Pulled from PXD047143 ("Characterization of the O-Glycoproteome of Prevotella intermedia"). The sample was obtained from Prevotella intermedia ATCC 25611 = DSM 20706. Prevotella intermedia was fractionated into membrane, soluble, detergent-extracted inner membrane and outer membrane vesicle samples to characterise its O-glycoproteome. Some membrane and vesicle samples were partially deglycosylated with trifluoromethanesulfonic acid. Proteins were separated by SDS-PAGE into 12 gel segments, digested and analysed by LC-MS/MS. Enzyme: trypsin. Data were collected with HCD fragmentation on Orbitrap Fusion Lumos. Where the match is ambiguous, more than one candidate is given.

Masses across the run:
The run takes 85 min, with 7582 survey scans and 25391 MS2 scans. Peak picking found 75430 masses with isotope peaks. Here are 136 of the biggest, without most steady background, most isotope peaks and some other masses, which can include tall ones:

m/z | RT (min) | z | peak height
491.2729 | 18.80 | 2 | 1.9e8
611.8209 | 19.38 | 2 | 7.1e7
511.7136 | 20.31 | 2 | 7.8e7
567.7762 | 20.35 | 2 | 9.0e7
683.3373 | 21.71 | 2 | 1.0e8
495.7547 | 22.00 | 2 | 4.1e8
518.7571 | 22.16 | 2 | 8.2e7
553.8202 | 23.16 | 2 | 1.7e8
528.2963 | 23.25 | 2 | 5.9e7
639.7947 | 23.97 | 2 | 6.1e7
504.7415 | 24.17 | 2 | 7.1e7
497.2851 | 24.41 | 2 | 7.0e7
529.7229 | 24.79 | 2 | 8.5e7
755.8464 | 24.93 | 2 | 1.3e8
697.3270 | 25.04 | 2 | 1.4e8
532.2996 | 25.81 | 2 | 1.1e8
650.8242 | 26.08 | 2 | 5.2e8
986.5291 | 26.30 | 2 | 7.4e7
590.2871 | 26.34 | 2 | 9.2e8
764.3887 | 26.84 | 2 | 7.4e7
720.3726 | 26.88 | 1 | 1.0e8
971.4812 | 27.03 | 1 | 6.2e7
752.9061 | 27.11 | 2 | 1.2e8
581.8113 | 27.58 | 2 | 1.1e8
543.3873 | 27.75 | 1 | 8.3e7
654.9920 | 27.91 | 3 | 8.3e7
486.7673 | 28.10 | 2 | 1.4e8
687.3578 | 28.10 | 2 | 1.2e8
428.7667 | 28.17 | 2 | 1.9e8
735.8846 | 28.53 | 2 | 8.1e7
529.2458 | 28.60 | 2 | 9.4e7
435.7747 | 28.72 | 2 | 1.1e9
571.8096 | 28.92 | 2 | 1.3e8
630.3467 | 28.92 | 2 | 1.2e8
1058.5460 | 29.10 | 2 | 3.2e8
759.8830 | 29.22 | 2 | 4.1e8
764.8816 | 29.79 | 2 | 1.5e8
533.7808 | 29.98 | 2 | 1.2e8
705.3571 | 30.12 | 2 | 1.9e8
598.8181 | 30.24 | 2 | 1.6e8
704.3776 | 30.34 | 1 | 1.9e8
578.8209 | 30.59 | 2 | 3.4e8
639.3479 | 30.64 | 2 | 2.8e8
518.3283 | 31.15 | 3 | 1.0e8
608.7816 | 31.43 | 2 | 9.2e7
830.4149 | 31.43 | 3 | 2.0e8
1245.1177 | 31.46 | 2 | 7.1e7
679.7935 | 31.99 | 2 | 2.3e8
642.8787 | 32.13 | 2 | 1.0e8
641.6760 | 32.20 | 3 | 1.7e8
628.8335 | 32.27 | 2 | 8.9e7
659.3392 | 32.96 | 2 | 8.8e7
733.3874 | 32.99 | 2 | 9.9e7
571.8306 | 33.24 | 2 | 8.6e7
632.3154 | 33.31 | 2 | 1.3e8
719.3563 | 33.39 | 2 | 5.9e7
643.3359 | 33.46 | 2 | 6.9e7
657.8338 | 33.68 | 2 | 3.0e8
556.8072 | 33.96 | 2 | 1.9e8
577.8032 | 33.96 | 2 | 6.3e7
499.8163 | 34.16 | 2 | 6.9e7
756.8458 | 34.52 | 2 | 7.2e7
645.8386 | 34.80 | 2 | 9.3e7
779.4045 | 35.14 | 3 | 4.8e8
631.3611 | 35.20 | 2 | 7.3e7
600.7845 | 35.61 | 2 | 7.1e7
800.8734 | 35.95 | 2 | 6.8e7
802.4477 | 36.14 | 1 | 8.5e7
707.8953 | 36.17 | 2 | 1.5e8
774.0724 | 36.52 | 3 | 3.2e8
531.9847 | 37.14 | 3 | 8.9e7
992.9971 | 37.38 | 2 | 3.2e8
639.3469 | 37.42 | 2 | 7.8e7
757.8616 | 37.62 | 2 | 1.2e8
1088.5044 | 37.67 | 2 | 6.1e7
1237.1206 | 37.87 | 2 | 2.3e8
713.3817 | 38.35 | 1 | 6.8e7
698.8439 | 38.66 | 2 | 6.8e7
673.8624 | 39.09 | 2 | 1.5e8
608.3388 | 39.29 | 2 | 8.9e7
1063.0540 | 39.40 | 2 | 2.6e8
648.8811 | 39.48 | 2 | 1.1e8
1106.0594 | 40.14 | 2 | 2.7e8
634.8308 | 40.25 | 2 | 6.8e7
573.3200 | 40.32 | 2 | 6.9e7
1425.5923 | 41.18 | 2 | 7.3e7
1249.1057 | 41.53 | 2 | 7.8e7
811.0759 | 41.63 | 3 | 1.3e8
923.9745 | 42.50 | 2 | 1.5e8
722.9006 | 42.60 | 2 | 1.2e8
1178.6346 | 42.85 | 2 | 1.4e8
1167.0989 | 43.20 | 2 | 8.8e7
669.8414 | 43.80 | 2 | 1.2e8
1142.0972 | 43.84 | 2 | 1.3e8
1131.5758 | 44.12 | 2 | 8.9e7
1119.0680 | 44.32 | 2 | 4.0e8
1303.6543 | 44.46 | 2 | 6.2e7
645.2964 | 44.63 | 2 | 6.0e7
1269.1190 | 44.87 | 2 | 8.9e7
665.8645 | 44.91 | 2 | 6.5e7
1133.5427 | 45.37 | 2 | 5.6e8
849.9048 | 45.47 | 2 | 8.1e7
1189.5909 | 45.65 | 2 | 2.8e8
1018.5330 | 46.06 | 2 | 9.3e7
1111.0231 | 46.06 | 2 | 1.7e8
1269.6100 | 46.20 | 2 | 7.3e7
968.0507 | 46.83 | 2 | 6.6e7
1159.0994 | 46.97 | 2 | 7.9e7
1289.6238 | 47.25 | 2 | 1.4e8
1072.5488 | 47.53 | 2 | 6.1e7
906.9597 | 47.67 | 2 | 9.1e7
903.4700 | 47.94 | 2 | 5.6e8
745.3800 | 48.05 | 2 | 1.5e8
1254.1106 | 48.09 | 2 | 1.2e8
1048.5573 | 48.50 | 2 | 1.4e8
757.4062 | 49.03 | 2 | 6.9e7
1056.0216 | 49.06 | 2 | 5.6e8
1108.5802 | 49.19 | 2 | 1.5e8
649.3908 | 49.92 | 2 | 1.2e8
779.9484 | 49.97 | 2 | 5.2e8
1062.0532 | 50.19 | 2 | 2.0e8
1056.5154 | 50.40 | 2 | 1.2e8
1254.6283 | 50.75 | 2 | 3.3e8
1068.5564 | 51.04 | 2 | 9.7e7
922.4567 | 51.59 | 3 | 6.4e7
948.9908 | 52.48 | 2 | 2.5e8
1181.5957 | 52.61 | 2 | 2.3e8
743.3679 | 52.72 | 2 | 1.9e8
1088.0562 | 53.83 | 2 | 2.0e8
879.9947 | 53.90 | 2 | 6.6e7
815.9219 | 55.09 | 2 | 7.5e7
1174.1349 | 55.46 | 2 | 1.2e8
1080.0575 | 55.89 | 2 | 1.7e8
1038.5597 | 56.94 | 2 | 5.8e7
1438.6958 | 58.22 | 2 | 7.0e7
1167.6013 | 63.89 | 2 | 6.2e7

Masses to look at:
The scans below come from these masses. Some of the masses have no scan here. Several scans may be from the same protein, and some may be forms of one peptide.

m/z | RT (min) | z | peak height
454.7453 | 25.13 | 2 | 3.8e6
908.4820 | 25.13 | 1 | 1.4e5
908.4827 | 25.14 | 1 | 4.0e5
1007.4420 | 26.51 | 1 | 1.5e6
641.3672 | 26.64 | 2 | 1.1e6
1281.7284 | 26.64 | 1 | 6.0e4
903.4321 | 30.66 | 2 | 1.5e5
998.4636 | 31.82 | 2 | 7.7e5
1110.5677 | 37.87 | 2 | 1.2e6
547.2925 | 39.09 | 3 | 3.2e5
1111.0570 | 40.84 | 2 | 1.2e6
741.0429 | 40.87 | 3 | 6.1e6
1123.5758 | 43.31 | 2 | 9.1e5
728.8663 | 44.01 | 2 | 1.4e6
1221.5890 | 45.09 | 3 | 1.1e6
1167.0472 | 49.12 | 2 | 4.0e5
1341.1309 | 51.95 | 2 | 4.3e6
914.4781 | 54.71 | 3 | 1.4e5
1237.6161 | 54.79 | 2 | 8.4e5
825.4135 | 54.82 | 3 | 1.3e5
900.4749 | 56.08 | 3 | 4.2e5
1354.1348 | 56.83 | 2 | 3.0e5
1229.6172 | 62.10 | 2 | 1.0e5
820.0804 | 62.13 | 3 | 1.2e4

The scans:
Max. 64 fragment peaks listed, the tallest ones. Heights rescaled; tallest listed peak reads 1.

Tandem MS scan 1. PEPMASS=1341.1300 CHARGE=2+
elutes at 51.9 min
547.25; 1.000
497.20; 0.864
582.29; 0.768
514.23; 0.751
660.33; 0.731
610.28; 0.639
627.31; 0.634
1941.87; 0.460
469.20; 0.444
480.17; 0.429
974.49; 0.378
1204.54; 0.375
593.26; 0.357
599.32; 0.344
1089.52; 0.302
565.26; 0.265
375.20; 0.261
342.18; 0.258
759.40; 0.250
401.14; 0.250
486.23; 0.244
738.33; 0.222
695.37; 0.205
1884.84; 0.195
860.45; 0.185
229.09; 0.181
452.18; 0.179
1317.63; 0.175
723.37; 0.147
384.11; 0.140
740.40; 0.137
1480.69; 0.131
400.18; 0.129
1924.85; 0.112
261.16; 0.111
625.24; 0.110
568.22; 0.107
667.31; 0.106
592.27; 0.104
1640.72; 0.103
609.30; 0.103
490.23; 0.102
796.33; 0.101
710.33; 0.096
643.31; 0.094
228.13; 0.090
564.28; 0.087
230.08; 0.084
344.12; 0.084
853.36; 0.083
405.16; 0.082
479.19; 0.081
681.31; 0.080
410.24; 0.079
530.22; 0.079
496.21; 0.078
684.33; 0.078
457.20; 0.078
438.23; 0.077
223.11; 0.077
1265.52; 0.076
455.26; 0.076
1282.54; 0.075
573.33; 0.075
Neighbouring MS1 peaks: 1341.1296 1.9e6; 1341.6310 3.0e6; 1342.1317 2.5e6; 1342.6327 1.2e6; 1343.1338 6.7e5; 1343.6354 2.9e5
Rank 1: IGDNNIIGPFC[+57.0215]YIDDNTVIGDNNK
Estimated confidence: confident, 99%
Competing matches: n/a
Peak labels: y5 = 547.25, b5-NH3 = 497.20, b5 = 514.23, y6 = 660.33, b6-NH3 = 610.28, b6 = 627.31, y17 = 1941.87, y9 = 974.49, y11 = 1204.54, a6 = 599.32, y10 = 1089.52, y3 = 375.20, int NNI = 342.18, y7 = 759.40, int GDNN = 401.14, a5 = 486.23, y16 = 1884.84, y8 = 860.45, int NN = 229.09, y12 = 1317.63, b7-NH3 = 723.37, b7 = 740.40, y13 = 1480.69, b4 = 400.18, y17-NH3 = 1924.85, y2 = 261.16, int PFC[+57.0215]Y = 568.22, y14 = 1640.72, b6-H2O = 609.30, y4 = 490.23, int PFC[+57.0215]YID = 796.33, y6-NH3 = 643.31, int NI = 228.13, int DN = 230.08, int DNN = 344.12, int PFC[+57.0215] = 405.16, int PFC[+57.0215]YI = 681.31, y5-NH3 = 530.22, b5-H2O = 496.21, int DNNI = 457.20, int NNII = 455.26

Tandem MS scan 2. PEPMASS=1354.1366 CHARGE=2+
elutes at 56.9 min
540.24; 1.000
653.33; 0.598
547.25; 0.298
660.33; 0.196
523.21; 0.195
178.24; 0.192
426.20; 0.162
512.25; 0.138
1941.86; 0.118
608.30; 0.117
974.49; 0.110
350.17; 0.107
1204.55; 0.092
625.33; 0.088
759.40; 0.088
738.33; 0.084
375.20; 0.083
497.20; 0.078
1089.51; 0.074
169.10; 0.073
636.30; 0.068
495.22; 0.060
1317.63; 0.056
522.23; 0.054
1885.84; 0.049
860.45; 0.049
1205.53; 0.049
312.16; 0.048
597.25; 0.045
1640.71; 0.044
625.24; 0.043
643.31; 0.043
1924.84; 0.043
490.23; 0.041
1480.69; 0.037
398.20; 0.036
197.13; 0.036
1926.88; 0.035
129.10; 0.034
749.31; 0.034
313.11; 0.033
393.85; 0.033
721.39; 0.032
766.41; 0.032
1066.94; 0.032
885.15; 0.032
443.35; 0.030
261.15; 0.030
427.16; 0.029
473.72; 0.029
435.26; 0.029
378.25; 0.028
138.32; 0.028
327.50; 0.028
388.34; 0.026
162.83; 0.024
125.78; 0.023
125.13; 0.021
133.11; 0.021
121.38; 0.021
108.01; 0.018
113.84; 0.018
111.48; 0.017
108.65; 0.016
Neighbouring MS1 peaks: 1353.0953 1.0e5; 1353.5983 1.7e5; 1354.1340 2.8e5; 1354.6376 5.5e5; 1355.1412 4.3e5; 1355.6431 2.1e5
Compared with scan 1, this peptide measures about 26.01 Da heavier. Recurring here: that scan's y8, y9, y10, y11, y12, y13, y14 and y17. Moved by the same mass: scan 1's b4 to 426.20, b5 to 540.24, b6 to 653.33, b7 to 766.41.
Rank 1: [+26.0157]-IGDNNIIGPFC[+57.0215]YIDDNTVIGDNNK
Estimated confidence: probable, 90%
Competing matches: n/a
Peak labels: b5 = 540.24, b6 = 653.33, y5 = 547.25, y6 = 660.33, b5-NH3 = 523.21, b4 = 426.20, a5 = 512.25, y17 = 1941.86, y9 = 974.49, y11 = 1204.55, a6 = 625.33, y7 = 759.40, y3 = 375.20, y10 = 1089.51, b6-NH3 = 636.30, y12 = 1317.63, b5-H2O = 522.23, y8 = 860.45, b3 = 312.16, y14 = 1640.71, y6-NH3 = 643.31, y17-NH3 = 1924.84, y4 = 490.23, y13 = 1480.69, a4 = 398.20, b2 = 197.13, y1-H2O = 129.10, b7 = 766.41, y2 = 261.15

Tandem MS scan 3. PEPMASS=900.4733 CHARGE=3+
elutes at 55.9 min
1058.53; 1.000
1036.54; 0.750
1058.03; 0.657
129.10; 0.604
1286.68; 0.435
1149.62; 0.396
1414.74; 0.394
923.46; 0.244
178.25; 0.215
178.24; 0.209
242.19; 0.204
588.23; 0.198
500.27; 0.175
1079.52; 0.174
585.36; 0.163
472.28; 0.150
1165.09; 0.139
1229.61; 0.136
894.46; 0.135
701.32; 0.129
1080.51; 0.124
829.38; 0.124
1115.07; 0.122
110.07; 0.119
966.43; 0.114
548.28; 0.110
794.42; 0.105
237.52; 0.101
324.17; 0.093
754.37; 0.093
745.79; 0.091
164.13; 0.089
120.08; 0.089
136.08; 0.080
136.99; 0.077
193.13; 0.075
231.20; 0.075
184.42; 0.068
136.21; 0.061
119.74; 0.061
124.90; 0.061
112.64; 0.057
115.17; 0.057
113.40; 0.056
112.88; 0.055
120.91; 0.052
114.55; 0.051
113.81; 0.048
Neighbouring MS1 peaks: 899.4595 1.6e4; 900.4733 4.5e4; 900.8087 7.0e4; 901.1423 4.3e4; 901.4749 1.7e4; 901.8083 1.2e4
Rank 1: IKETLPMTEEIQHIIEFVQASSR
Estimated confidence: confident, 99%
Competing matches: n/a
Peak labels: y18++ isotope = 1058.53, y9 = 1036.54, y18++ = 1058.03, y11 = 1286.68, y10 = 1149.62, y12 = 1414.74, y8 = 923.46, b2 = 242.19, int PMTEE = 588.23, b5 = 585.36, b4 = 472.28, y20++ = 1165.09, y21++ = 1229.61, int PMTEEI = 701.32, immonium H = 110.07, y5 = 548.28, y7 = 794.42, y6++ = 324.17, immonium F = 120.08

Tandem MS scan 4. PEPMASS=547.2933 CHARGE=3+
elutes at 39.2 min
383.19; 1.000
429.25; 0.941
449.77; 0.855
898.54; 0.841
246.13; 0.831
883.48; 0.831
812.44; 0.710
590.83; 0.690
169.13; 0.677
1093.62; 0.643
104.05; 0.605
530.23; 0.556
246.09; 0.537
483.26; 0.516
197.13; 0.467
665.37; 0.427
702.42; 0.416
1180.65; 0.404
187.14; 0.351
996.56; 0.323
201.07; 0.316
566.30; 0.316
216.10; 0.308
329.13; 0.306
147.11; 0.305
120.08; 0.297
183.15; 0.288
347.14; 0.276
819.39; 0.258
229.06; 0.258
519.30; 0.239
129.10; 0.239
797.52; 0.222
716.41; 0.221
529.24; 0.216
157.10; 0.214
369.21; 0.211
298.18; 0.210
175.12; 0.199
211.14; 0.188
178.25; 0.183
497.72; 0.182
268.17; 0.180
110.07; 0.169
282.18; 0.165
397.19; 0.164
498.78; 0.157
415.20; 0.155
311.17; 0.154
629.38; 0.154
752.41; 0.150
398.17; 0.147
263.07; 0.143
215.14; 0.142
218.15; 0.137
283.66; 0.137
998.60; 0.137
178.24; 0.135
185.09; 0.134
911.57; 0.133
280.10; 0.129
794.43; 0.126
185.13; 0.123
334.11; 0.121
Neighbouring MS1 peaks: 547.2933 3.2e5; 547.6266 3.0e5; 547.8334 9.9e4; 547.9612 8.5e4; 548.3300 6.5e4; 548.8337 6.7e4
Rank 1: MNTISPLAFVHPNAK
Estimated confidence: confident, 99%
Competing matches: n/a
Peak labels: y4 = 429.25, y8 = 883.48, y7 = 812.44, y11++ = 590.83, y10 = 1093.62, immonium M = 104.05, b5-NH3 = 530.23, b2 = 246.09, int TI-H2O = 197.13, y6 = 665.37, y11 = 1180.65, int TI-CO = 187.14, y9 = 996.56, y5 = 566.30, int NT = 216.10, b3-H2O = 329.13, y1 = 147.11, immonium F = 120.08, int PL-CO = 183.15, b3 = 347.14, b2-NH3 = 229.06, y1-H2O = 129.10, b5-H2O = 529.24, int SP-CO = 157.10, int SPLA = 369.21, int ISP = 298.18, int PL = 211.14, immonium H = 110.07, int PLA = 282.18, y9++ = 498.78, int TI = 215.14, y2 = 218.15, y5++ = 283.66, int SP = 185.09, int LA = 185.13

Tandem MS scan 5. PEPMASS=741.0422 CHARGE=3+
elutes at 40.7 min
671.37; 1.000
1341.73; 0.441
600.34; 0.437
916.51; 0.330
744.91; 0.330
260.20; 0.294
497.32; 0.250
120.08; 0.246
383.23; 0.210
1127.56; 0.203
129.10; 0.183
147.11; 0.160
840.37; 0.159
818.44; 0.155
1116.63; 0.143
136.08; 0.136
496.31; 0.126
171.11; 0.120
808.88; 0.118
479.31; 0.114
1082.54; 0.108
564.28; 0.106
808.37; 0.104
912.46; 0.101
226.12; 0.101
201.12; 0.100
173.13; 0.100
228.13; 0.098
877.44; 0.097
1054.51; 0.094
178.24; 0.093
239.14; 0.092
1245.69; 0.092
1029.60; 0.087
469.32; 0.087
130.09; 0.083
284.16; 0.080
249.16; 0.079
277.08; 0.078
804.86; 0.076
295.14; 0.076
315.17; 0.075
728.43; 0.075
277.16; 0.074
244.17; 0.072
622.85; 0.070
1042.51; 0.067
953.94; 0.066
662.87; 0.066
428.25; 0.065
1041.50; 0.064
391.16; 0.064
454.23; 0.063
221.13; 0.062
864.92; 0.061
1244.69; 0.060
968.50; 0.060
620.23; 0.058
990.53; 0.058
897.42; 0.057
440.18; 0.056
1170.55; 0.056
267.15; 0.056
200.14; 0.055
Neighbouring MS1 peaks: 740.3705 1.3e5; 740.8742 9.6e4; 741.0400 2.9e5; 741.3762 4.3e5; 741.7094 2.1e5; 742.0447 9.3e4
Rank 1: IGN[+0.9840]GNEFFPGASISTKPQDLK
Estimated confidence: probable, 95%
Competing matches: n/a
Peak labels: y13++ = 671.37, y13 = 1341.73, y5 = 600.34, y8 = 916.51, y14++ = 744.91, y2 = 260.20, immonium F = 120.08, y1-H2O = 129.10, y1 = 147.11, y15++ = 818.44, y10 = 1116.63, b2 = 171.11, int PQ = 226.12, int SI = 201.12, int SI-CO = 173.13, y20++ = 1054.51, y12 isotope = 1245.69, y9 = 1029.60, y1-NH3 = 130.09, y6 = 728.43, y12++ = 622.85, int NEF = 391.16, int PQDL = 454.23, y12 = 1244.69, y18++ = 968.50, b5-NH3 = 440.18

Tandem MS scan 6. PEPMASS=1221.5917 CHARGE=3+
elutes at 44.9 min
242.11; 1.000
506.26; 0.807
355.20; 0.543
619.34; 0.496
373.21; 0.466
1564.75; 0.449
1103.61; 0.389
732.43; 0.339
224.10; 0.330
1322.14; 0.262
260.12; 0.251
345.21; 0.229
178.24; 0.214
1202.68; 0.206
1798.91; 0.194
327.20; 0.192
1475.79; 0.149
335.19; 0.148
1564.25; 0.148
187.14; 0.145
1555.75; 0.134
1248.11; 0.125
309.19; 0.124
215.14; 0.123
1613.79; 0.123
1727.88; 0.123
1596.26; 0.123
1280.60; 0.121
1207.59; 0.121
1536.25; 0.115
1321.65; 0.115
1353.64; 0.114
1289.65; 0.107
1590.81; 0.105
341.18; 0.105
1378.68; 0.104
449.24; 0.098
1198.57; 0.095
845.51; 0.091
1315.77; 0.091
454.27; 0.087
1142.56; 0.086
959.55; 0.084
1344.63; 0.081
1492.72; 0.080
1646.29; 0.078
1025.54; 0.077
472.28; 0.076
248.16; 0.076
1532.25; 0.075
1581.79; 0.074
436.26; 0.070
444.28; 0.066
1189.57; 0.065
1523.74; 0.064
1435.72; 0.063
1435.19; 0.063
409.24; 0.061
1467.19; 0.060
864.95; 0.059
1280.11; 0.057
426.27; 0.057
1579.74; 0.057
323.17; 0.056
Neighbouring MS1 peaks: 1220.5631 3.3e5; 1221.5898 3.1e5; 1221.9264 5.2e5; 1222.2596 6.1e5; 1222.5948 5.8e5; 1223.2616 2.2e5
Rank 1: GTTIVGSNNLFM[+15.9949]ESM[+15.9949]HIAHDC[+57.0215]IVGSNIIIGNSTK
Estimated confidence: confident, 99%
Competing matches: n/a
Peak labels: b3-H2O = 242.11, y5 = 506.26, b4-H2O = 355.20, y6 = 619.34, b4 = 373.21, y29-CH4SO++ isotope = 1564.75, y11 = 1103.61, y7 = 732.43, y24-CH4SO++ isotope = 1322.14, b3 = 260.12, a4 = 345.21, y12 = 1202.68, y17 = 1798.91, y14 = 1475.79, y3 = 335.19, y29-CH4SO++ = 1564.25, int TI-CO = 187.14, y23-CH4SO++ = 1248.11, int TI = 215.14, y16 = 1727.88, y29++ = 1596.26, y23++ isotope = 1280.60, y24-CH4SO++ = 1321.65, y24++ = 1353.64, y15 = 1590.81, y4 = 449.24, y8 = 845.51, y13 = 1315.77, b5-H2O = 454.27, y9 = 959.55, y24-H2O++ = 1344.63, b5 = 472.28, y2 = 248.16, a5 = 444.28, y26++ = 1467.19, y23++ = 1280.11

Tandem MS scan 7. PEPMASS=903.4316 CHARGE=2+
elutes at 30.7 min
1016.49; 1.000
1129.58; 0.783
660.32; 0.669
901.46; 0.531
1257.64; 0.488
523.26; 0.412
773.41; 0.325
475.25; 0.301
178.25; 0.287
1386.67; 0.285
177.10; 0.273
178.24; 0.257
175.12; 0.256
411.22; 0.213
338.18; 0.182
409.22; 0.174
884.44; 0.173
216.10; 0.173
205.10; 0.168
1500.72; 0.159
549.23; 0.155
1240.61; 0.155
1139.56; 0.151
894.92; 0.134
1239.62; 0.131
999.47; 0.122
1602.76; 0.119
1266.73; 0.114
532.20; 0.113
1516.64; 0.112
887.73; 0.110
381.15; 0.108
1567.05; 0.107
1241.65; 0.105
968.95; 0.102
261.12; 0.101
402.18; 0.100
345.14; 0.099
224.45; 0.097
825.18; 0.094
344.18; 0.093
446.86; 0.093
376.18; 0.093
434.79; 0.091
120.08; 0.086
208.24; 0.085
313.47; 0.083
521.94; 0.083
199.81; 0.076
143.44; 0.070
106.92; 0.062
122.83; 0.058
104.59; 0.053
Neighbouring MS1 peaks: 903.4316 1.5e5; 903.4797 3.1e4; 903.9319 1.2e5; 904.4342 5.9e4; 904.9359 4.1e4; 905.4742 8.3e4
Rank 1: GFTNEQIDQIHNAYR
Estimated confidence: confident, 99%
Competing matches: n/a
Peak labels: y8 = 1016.49, y9 = 1129.58, y5 = 660.32, y7 = 901.46, y10 = 1257.64, y4 = 523.26, y6 = 773.41, y11 = 1386.67, a2 = 177.10, y1 = 175.12, y2 = 338.18, y3 = 409.22, y7-NH3 = 884.44, int TN = 216.10, b2 = 205.10, y12 = 1500.72, b5 = 549.23, y10-NH3 = 1240.61, p-NH3++ = 894.92, y10-H2O = 1239.62, y8-NH3 = 999.47, b5-NH3 = 532.20, b4-H2O = 402.18, int TNE = 345.14, immonium F = 120.08

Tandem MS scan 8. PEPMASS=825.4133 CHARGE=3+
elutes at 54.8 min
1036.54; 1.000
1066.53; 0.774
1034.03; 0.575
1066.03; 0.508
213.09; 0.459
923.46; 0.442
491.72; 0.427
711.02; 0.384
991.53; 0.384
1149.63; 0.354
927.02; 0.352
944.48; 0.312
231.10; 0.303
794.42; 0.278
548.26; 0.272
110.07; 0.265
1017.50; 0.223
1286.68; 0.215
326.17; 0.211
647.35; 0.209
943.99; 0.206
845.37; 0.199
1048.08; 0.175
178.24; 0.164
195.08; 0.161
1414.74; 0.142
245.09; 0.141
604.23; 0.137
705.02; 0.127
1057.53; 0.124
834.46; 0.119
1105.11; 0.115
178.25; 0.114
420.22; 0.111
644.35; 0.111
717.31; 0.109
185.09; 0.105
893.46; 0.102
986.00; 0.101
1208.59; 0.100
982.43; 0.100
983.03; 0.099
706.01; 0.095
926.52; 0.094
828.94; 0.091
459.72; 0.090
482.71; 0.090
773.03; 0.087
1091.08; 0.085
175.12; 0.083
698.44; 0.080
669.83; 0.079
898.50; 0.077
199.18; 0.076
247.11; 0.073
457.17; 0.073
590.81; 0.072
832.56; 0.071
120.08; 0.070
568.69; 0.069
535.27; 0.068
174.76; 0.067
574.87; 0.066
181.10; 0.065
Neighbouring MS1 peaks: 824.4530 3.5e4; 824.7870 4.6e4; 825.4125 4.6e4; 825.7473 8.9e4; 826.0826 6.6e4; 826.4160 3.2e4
Compared with scan 3, this peptide measures about 225.18 Da lighter. The peaks in common include scan 3's y7, y8, y9, y10, y11 and y12.
Rank 1: ETLPM[+15.9949]TEEIQHIIEFVQASSR
Estimated confidence: confident, 99%
Competing matches: n/a
Peak labels: y9 = 1036.54, y18++ isotope = 1066.53, y18-CH4SO++ = 1034.03, y18++ = 1066.03, b2-H2O = 213.09, y8 = 923.46, y18+++ = 711.02, y10 = 1149.63, b2 = 231.10, y7 = 794.42, immonium H = 110.07, y17++ = 1017.50, y11 = 1286.68, b3-H2O = 326.17, y6 = 647.35, y16++ = 943.99, y12 = 1414.74, int PM[+15.9949] = 245.09, int PM[+15.9949]TEE = 604.23, y4 = 420.22, int PM[+15.9949]TEEI = 717.31, y15++ = 893.46, y14++ = 828.94, y1 = 175.12, immonium F = 120.08

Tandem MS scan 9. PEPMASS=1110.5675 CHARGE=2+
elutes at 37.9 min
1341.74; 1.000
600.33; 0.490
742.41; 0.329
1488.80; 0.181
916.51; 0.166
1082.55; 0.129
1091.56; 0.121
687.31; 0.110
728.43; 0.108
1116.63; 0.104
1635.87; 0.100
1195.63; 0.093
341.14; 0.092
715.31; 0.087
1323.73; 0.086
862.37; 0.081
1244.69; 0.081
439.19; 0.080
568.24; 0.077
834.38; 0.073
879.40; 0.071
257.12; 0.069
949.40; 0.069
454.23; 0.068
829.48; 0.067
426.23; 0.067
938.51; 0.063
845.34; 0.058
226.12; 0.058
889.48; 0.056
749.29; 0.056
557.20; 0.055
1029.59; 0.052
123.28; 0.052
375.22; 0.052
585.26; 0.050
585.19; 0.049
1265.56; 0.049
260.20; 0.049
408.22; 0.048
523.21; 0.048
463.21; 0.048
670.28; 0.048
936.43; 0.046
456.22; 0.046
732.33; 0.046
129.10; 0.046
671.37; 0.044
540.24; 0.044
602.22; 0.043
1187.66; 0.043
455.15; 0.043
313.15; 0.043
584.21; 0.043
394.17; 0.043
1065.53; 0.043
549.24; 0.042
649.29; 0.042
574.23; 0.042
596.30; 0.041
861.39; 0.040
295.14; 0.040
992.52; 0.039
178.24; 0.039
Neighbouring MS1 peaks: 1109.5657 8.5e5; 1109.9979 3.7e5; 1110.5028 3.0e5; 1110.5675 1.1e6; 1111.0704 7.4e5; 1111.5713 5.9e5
Compared with scan 5, this peptide measures about 0.98 Da lighter. Recurring here: scan 5's y5, y6, y8, y9, y10, y12, y13 and y13++.
Rank 1: IGNGNEFFPGASISTKPQDLK
Estimated confidence: confident, 99%
Competing matches: n/a
Peak labels: y13 = 1341.74, y5 = 600.33, y14 = 1488.80, y8 = 916.51, y6 = 728.43, y10 = 1116.63, y15 = 1635.87, int PQD = 341.14, b7-NH3 = 715.31, y13-H2O = 1323.73, b8-NH3 = 862.37, y12 = 1244.69, b5-NH3 = 439.19, b6-NH3 = 568.24, b8 = 879.40, int PQDL = 454.23, y7 = 829.48, int PGASI = 426.23, int PQ = 226.12, y9 = 1029.59, y3 = 375.22, b6 = 585.26, y2 = 260.20, b5 = 456.22, b7 = 732.33, y1-H2O = 129.10, y13++ = 671.37, y11 = 1187.66, int PGAS = 313.15, b8-H2O = 861.39

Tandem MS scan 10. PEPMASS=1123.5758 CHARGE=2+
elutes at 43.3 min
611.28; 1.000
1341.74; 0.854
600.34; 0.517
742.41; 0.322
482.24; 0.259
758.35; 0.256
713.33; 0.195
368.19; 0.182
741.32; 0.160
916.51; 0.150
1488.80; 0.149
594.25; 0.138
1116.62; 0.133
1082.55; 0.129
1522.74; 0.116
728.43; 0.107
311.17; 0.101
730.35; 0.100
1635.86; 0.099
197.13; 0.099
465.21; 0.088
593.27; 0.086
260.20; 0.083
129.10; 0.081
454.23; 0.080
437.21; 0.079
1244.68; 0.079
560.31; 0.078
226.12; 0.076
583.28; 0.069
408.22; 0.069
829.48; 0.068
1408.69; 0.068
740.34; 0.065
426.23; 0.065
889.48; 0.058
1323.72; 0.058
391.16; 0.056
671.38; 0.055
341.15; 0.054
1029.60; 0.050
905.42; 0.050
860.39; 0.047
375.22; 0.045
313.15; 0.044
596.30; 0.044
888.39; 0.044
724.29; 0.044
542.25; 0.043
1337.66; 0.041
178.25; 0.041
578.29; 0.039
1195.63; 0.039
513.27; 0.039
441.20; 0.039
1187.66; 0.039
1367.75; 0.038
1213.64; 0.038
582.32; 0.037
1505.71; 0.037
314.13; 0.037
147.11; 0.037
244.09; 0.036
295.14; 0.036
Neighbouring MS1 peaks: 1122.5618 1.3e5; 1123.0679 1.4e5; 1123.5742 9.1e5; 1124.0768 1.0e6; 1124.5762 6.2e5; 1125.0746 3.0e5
Relative to scan 9, this peptide measures about 26.02 Da heavier. Shared peaks include scan 9's y8, y9, y10, y11, y12, y13, y13++ and y14. Moved by the same mass: that scan's b5 to 482.24, b6 to 611.28, b7 to 758.35, b8 to 905.42.
Rank 1: [+26.0157]-IGNGNEFFPGASISTKPQDLK
Estimated confidence: likely, 70%
Competing matches: n/a
Peak labels: b6 = 611.28, y13 = 1341.74, y5 = 600.34, b5 = 482.24, b7 = 758.35, b4 = 368.19, b7-NH3 = 741.32, y8 = 916.51, y14 = 1488.80, b6-NH3 = 594.25, y10 = 1116.62, y6 = 728.43, b3 = 311.17, a7 = 730.35, b2 = 197.13, b5-NH3 = 465.21, b6-H2O = 593.27, y2 = 260.20, y1-H2O = 129.10, y12 = 1244.68, int PQ = 226.12, a6 = 583.28, y7 = 829.48, b7-H2O = 740.34, int PGASI = 426.23, y13-H2O = 1323.72, int NEF = 391.16, y13++ = 671.38, int PQD = 341.15, y9 = 1029.60, b8 = 905.42, y3 = 375.22, int PGAS = 313.15, b8-NH3 = 888.39, int PGASIS = 513.27, y11 = 1187.66, y5-H2O = 582.32, y1 = 147.11, int NE = 244.09

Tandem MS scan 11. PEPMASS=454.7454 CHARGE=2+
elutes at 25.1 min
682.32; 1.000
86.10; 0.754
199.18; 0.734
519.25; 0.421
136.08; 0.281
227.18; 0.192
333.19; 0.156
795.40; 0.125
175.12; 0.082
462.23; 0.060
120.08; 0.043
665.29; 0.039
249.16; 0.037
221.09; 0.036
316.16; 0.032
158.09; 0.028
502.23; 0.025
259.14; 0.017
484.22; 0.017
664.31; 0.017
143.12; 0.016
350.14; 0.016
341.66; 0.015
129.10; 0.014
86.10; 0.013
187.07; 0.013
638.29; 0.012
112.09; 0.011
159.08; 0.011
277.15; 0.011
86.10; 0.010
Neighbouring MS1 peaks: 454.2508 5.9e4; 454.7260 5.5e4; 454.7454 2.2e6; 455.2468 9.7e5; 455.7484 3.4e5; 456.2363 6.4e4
Rank 1: LLYGEGTR
Estimated confidence: confident, 99%
Competing matches: n/a
Peak labels: y6 = 682.32, immonium L/I = 86.10, a2 = 199.18, y5 = 519.25, immonium Y = 136.08, b2 = 227.18, y3 = 333.19, y7 = 795.40, y1 = 175.12, y4 = 462.23, y6-NH3 = 665.29, int LY-CO = 249.16, int YG = 221.09, y3-NH3 = 316.16, y1-NH3 = 158.09, y5-NH3 = 502.23, y2-NH3 = 259.14, y6-H2O = 664.31, int YGE = 350.14, y6++ = 341.66, int GE = 187.07, immonium R-NH3 = 112.09, int GT = 159.08, int LY = 277.15

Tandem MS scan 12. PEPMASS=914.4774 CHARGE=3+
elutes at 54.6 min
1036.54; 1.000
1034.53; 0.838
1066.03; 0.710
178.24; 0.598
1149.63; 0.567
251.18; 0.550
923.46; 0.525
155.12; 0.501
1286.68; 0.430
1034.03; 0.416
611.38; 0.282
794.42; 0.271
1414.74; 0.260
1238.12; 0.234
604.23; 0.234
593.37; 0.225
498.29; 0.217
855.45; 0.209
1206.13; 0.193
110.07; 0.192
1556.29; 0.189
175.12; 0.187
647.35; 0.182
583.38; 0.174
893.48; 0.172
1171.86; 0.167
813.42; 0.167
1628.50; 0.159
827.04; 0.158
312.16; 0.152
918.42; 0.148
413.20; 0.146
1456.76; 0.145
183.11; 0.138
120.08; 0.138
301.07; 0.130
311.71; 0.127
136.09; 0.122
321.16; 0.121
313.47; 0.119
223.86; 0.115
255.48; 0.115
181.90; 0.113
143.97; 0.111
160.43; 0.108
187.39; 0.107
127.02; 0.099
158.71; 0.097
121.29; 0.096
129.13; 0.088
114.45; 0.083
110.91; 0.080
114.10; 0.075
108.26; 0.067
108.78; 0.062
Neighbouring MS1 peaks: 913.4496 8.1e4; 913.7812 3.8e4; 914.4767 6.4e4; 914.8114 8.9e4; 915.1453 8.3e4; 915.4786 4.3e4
Against scan 3, the neutral mass is about 42.01 Da heavier. Recurring here: scan 3's y7, y8, y9, y10, y11 and y12.
Rank 1: [+26.0157]-IKETLPM[+15.9949]TEEIQHIIEFVQASSR
Estimated confidence: probable, 85%
Competing matches: n/a
Peak labels: y9 = 1036.54, y18-CH4SO++ isotope = 1034.53, y18++ = 1066.03, y10 = 1149.63, b2-NH3 = 251.18, y8 = 923.46, y11 = 1286.68, y18-CH4SO++ = 1034.03, b5 = 611.38, y7 = 794.42, y12 = 1414.74, int PM[+15.9949]TEE = 604.23, b5-H2O = 593.37, b4 = 498.29, immonium H = 110.07, y1 = 175.12, y6 = 647.35, a5 = 583.38, immonium F = 120.08

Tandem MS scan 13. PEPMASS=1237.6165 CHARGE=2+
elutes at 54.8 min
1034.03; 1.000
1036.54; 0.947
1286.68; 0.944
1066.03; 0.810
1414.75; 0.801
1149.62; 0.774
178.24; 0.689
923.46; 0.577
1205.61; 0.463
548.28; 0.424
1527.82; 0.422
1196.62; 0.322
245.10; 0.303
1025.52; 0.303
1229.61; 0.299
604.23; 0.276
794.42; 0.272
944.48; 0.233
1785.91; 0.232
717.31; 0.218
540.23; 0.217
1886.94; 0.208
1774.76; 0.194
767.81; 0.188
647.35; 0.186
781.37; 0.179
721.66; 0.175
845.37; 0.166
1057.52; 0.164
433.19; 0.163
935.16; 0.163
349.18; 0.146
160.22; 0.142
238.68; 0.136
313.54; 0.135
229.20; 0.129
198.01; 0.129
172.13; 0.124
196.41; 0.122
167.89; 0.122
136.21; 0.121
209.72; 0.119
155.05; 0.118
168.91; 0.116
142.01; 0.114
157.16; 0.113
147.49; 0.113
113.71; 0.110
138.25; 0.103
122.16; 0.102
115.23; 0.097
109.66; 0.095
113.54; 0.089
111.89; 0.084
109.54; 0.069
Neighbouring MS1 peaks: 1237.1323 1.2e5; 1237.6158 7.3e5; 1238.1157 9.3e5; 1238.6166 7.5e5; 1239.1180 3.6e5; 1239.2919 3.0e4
Same neutral mass as scan 8, in a different charge state and at about the same time. Shared peaks include scan 8's y6, y7, y8, y9, y10, y11, y12 and y18++.
Rank 1: ETLPM[+15.9949]TEEIQHIIEFVQASSR
Estimated confidence: confident, 99%
Competing matches: n/a
Peak labels: y18-CH4SO++ = 1034.03, y9 = 1036.54, y11 = 1286.68, y18++ = 1066.03, y12 = 1414.75, y10 = 1149.62, y8 = 923.46, p-CH4SO++ = 1205.61, y5 = 548.28, y13 = 1527.82, int PM[+15.9949] = 245.10, int PM[+15.9949]TEE = 604.23, y7 = 794.42, y15 = 1785.91, int PM[+15.9949]TEEI = 717.31, y16 = 1886.94, y6 = 647.35, y18-NH3++ = 1057.52, y3 = 349.18

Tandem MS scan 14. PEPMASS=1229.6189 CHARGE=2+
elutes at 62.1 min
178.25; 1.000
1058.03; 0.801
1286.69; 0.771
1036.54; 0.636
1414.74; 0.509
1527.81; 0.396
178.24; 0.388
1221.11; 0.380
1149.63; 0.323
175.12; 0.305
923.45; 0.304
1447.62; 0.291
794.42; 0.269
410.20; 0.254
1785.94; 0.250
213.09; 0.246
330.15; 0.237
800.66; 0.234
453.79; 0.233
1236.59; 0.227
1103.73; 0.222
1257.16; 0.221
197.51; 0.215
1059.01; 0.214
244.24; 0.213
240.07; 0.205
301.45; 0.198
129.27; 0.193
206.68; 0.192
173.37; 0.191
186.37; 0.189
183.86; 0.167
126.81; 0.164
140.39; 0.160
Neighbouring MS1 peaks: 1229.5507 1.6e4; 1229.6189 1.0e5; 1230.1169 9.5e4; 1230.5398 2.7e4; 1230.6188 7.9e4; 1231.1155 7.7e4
Against scan 8, the neutral mass is about 15.99 Da lighter. Shared peaks include that scan's y1, y7, y8, y9, y10, y11 and y12. Moved by the same mass, divided by the ion's charge: that scan's y18++ to 1058.03.
Rank 1: ETLPMTEEIQHIIEFVQASSR
Estimated confidence: confident, 99%
Competing matches: n/a
Peak labels: y18++ = 1058.03, y11 = 1286.69, y9 = 1036.54, y12 = 1414.74, y13 = 1527.81, p-NH3++ = 1221.11, y10 = 1149.63, y1 = 175.12, y8 = 923.45, y7 = 794.42, y15 = 1785.94, b2-H2O = 213.09, int PMT = 330.15

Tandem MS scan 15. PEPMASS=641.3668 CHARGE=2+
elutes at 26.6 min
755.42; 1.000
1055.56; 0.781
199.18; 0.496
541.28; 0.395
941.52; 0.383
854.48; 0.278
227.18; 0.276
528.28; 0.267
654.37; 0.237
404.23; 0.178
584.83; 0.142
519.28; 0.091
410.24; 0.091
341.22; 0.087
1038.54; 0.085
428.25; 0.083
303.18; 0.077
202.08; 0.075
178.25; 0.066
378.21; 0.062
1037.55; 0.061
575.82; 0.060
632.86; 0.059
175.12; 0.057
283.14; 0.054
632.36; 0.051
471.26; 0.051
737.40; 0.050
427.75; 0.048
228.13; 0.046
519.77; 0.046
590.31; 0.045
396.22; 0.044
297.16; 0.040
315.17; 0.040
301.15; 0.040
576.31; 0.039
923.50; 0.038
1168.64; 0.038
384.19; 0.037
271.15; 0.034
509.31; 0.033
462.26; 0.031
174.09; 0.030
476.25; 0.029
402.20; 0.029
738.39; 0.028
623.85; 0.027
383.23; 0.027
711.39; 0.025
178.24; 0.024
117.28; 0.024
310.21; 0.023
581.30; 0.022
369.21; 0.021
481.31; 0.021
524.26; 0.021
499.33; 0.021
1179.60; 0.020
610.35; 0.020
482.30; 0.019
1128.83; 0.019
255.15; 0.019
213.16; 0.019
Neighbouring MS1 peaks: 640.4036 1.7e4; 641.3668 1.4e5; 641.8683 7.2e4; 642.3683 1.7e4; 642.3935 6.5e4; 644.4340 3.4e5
Rank 1: LLNSVTIHTGAR
Estimated confidence: confident, 99%
Competing matches: n/a
Peak labels: y7 = 755.42, y10 = 1055.56, a2 = 199.18, y5 = 541.28, y9 = 941.52, y8 = 854.48, b2 = 227.18, y10++ = 528.28, y6 = 654.37, y4 = 404.23, y11++ = 584.83, y10-H2O++ = 519.28, b4-H2O = 410.24, b3 = 341.22, y10-NH3 = 1038.54, b4 = 428.25, y3 = 303.18, int NS = 202.08, y7++ = 378.21, y10-H2O = 1037.55, y11-H2O++ = 575.82, p-NH3++ = 632.86, y1 = 175.12, int NSV-H2O = 283.14, p-H2O++ = 632.36, y9++ = 471.26, y7-H2O = 737.40, y8++ = 427.75, int LN = 228.13, y10-NH3++ = 519.77, int LNS-H2O = 297.16, int LNS = 315.17, int NSV = 301.15, y11-NH3++ = 576.31, y9-H2O = 923.50, y11 = 1168.64, b5-H2O = 509.31, y9-H2O++ = 462.26, int NS-CO = 174.09, int NSVT = 402.20, y7-NH3 = 738.39, y5-NH3 = 524.26, b6-H2O = 610.35

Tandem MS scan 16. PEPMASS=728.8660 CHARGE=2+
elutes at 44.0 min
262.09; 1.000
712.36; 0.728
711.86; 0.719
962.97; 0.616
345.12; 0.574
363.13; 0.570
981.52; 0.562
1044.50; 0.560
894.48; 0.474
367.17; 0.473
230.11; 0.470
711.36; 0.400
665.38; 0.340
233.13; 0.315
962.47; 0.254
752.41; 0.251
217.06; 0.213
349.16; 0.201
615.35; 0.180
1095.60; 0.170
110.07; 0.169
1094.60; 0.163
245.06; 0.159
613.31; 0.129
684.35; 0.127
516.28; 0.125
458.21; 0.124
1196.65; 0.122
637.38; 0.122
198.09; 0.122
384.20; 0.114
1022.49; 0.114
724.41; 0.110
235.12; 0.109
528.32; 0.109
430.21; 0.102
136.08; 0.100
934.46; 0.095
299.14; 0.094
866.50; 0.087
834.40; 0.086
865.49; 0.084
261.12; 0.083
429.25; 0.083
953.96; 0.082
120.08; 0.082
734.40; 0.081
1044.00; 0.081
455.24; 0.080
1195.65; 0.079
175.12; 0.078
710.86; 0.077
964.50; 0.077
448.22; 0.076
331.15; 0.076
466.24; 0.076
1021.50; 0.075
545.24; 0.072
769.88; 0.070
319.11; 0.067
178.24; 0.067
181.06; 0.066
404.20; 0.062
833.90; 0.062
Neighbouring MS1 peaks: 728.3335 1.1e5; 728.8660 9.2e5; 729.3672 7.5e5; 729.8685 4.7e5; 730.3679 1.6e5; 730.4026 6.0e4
Rank 1: M[+15.9949]NTISPLAFVHPN
Estimated confidence: confident, 99%
Competing matches: n/a
Peak labels: b2 = 262.09, b3-H2O = 345.12, b3 = 363.13, y9 = 981.52, y8 = 894.48, y3 = 367.17, y2 = 230.11, int PLAFVH = 665.38, y3-H2O = 349.16, y10 isotope = 1095.60, immonium H = 110.07, y10 = 1094.60, b2-NH3 = 245.06, y5 = 613.31, y6 = 684.35, b4-H2O = 458.21, b2-CH4SO = 198.09, int FVH = 384.20, int HP = 235.12, int PLAFV = 528.32, b3-CH4SO = 299.14, int PLAF = 429.25, immonium F = 120.08, int AFVH = 455.24, y11 = 1195.65, y9-NH3 = 964.50, y4 = 466.24, b5-H2O = 545.24

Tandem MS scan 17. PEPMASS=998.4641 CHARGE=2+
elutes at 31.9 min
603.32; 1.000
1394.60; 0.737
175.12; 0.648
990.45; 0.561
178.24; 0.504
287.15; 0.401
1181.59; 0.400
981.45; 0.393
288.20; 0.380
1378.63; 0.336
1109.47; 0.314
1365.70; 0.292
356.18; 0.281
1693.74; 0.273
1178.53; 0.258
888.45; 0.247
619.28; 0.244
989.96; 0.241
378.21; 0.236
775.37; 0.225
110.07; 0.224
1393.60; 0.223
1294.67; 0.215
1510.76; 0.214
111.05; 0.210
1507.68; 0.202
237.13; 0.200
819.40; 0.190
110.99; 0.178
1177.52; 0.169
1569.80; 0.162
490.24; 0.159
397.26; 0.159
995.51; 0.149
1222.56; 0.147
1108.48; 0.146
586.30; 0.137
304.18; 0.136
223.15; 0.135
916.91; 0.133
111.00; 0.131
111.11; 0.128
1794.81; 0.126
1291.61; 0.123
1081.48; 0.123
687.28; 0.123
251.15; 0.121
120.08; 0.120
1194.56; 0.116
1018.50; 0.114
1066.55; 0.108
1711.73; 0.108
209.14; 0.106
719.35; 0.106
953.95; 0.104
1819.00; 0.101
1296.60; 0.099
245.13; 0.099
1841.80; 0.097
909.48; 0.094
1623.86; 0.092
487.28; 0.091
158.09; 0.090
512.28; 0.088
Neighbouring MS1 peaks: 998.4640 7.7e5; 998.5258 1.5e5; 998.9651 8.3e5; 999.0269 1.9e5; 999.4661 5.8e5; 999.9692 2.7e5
Rank 1: FRGEESLC[+57.0215]EIGDNNSIR
Estimated confidence: confident, 99%
Competing matches: n/a
Peak labels: y5 = 603.32, y1 = 175.12, b2-NH3 = 287.15, y2 = 288.20, y8 = 888.45, b5 = 619.28, y7 = 775.37, b12 = 1393.60, b7 = 819.40, y10 = 1177.52, b4 = 490.24, b9 = 1108.48, y5-NH3 = 586.30, b2 = 304.18, immonium F = 120.08, y1-NH3 = 158.09
Looks chimeric with: HVHIAC[+57.0215]VIASPEGIDHIK (2+), giving b2 = 237.13, y3 = 397.26, b4 = 487.28, y4 = 512.28, y9 = 995.51, y10 = 1066.55

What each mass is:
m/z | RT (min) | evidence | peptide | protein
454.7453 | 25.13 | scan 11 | LLYGEGTR | Acyl-ACP--UDP-N-acetylglucosamine O-acyltransferase (A0A2D3LKZ2)
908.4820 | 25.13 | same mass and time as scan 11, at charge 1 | LLYGEGTR | Acyl-ACP--UDP-N-acetylglucosamine O-acyltransferase (A0A2D3LKZ2)
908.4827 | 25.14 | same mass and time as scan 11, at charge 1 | LLYGEGTR | Acyl-ACP--UDP-N-acetylglucosamine O-acyltransferase (A0A2D3LKZ2)
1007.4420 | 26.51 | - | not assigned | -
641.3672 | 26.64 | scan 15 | LLNSVTIHTGAR | Acyl-ACP--UDP-N-acetylglucosamine O-acyltransferase (A0A2D3LKZ2)
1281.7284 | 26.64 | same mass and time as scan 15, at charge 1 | LLNSVTIHTGAR | Acyl-ACP--UDP-N-acetylglucosamine O-acyltransferase (A0A2D3LKZ2)
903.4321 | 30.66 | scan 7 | GFTNEQIDQIHNAYR | Acyl-ACP--UDP-N-acetylglucosamine O-acyltransferase (A0A2D3LKZ2)
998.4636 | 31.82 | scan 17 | FRGEESLC[+57.0215]EIGDNNSIR | Acyl-ACP--UDP-N-acetylglucosamine O-acyltransferase (A0A2D3LKZ2)
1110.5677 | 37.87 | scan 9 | IGNGNEFFPGASISTKPQDLK | Acyl-ACP--UDP-N-acetylglucosamine O-acyltransferase (A0A2D3LKZ2)
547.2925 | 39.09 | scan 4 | MNTISPLAFVHPNAK | Acyl-ACP--UDP-N-acetylglucosamine O-acyltransferase (A0A2D3LKZ2)
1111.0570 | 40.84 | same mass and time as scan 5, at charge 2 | IGN[+0.9840]GNEFFPGASISTKPQDLK | Acyl-ACP--UDP-N-acetylglucosamine O-acyltransferase (A0A2D3LKZ2)
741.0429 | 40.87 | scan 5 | IGN[+0.9840]GNEFFPGASISTKPQDLK | Acyl-ACP--UDP-N-acetylglucosamine O-acyltransferase (A0A2D3LKZ2)
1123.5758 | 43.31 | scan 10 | [+26.0157]-IGNGNEFFPGASISTKPQDLK (uncertain) | Acyl-ACP--UDP-N-acetylglucosamine O-acyltransferase (A0A2D3LKZ2), if the peptide is right
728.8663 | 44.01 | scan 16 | M[+15.9949]NTISPLAFVHPN | Acyl-ACP--UDP-N-acetylglucosamine O-acyltransferase (A0A2D3LKZ2)
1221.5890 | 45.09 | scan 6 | GTTIVGSNNLFM[+15.9949]ESM[+15.9949]HIAHDC[+57.0215]IVGSNIIIGNSTK | Acyl-ACP--UDP-N-acetylglucosamine O-acyltransferase (A0A2D3LKZ2)
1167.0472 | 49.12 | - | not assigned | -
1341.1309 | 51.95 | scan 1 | IGDNNIIGPFC[+57.0215]YIDDNTVIGDNNK | Acyl-ACP--UDP-N-acetylglucosamine O-acyltransferase (A0A2D3LKZ2)
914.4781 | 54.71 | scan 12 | [+26.0157]-IKETLPM[+15.9949]TEEIQHIIEFVQASSR | Acyl-ACP--UDP-N-acetylglucosamine O-acyltransferase (A0A2D3LKZ2)
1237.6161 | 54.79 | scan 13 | ETLPM[+15.9949]TEEIQHIIEFVQASSR | Acyl-ACP--UDP-N-acetylglucosamine O-acyltransferase (A0A2D3LKZ2)
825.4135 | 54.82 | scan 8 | ETLPM[+15.9949]TEEIQHIIEFVQASSR | Acyl-ACP--UDP-N-acetylglucosamine O-acyltransferase (A0A2D3LKZ2)
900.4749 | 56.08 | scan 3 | IKETLPMTEEIQHIIEFVQASSR | Acyl-ACP--UDP-N-acetylglucosamine O-acyltransferase (A0A2D3LKZ2)
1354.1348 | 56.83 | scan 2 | [+26.0157]-IGDNNIIGPFC[+57.0215]YIDDNTVIGDNNK | Acyl-ACP--UDP-N-acetylglucosamine O-acyltransferase (A0A2D3LKZ2)
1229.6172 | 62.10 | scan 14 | ETLPMTEEIQHIIEFVQASSR | Acyl-ACP--UDP-N-acetylglucosamine O-acyltransferase (A0A2D3LKZ2)
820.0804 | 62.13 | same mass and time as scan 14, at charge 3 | ETLPMTEEIQHIIEFVQASSR | Acyl-ACP--UDP-N-acetylglucosamine O-acyltransferase (A0A2D3LKZ2)

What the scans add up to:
- Scans 1, 2, 3, 4, 5, 6, 7, 8, 9, 11, 12, 13, 14, 15, 16 and 17: 11 peptides of Acyl-ACP--UDP-N-acetylglucosamine O-acyltransferase (CTM46_05970, A0A2D3LKZ2). These scans cover residues 1-89, 102-135, 201-223 and 230-252 of its 256 residues. Scan 10 may belong here too.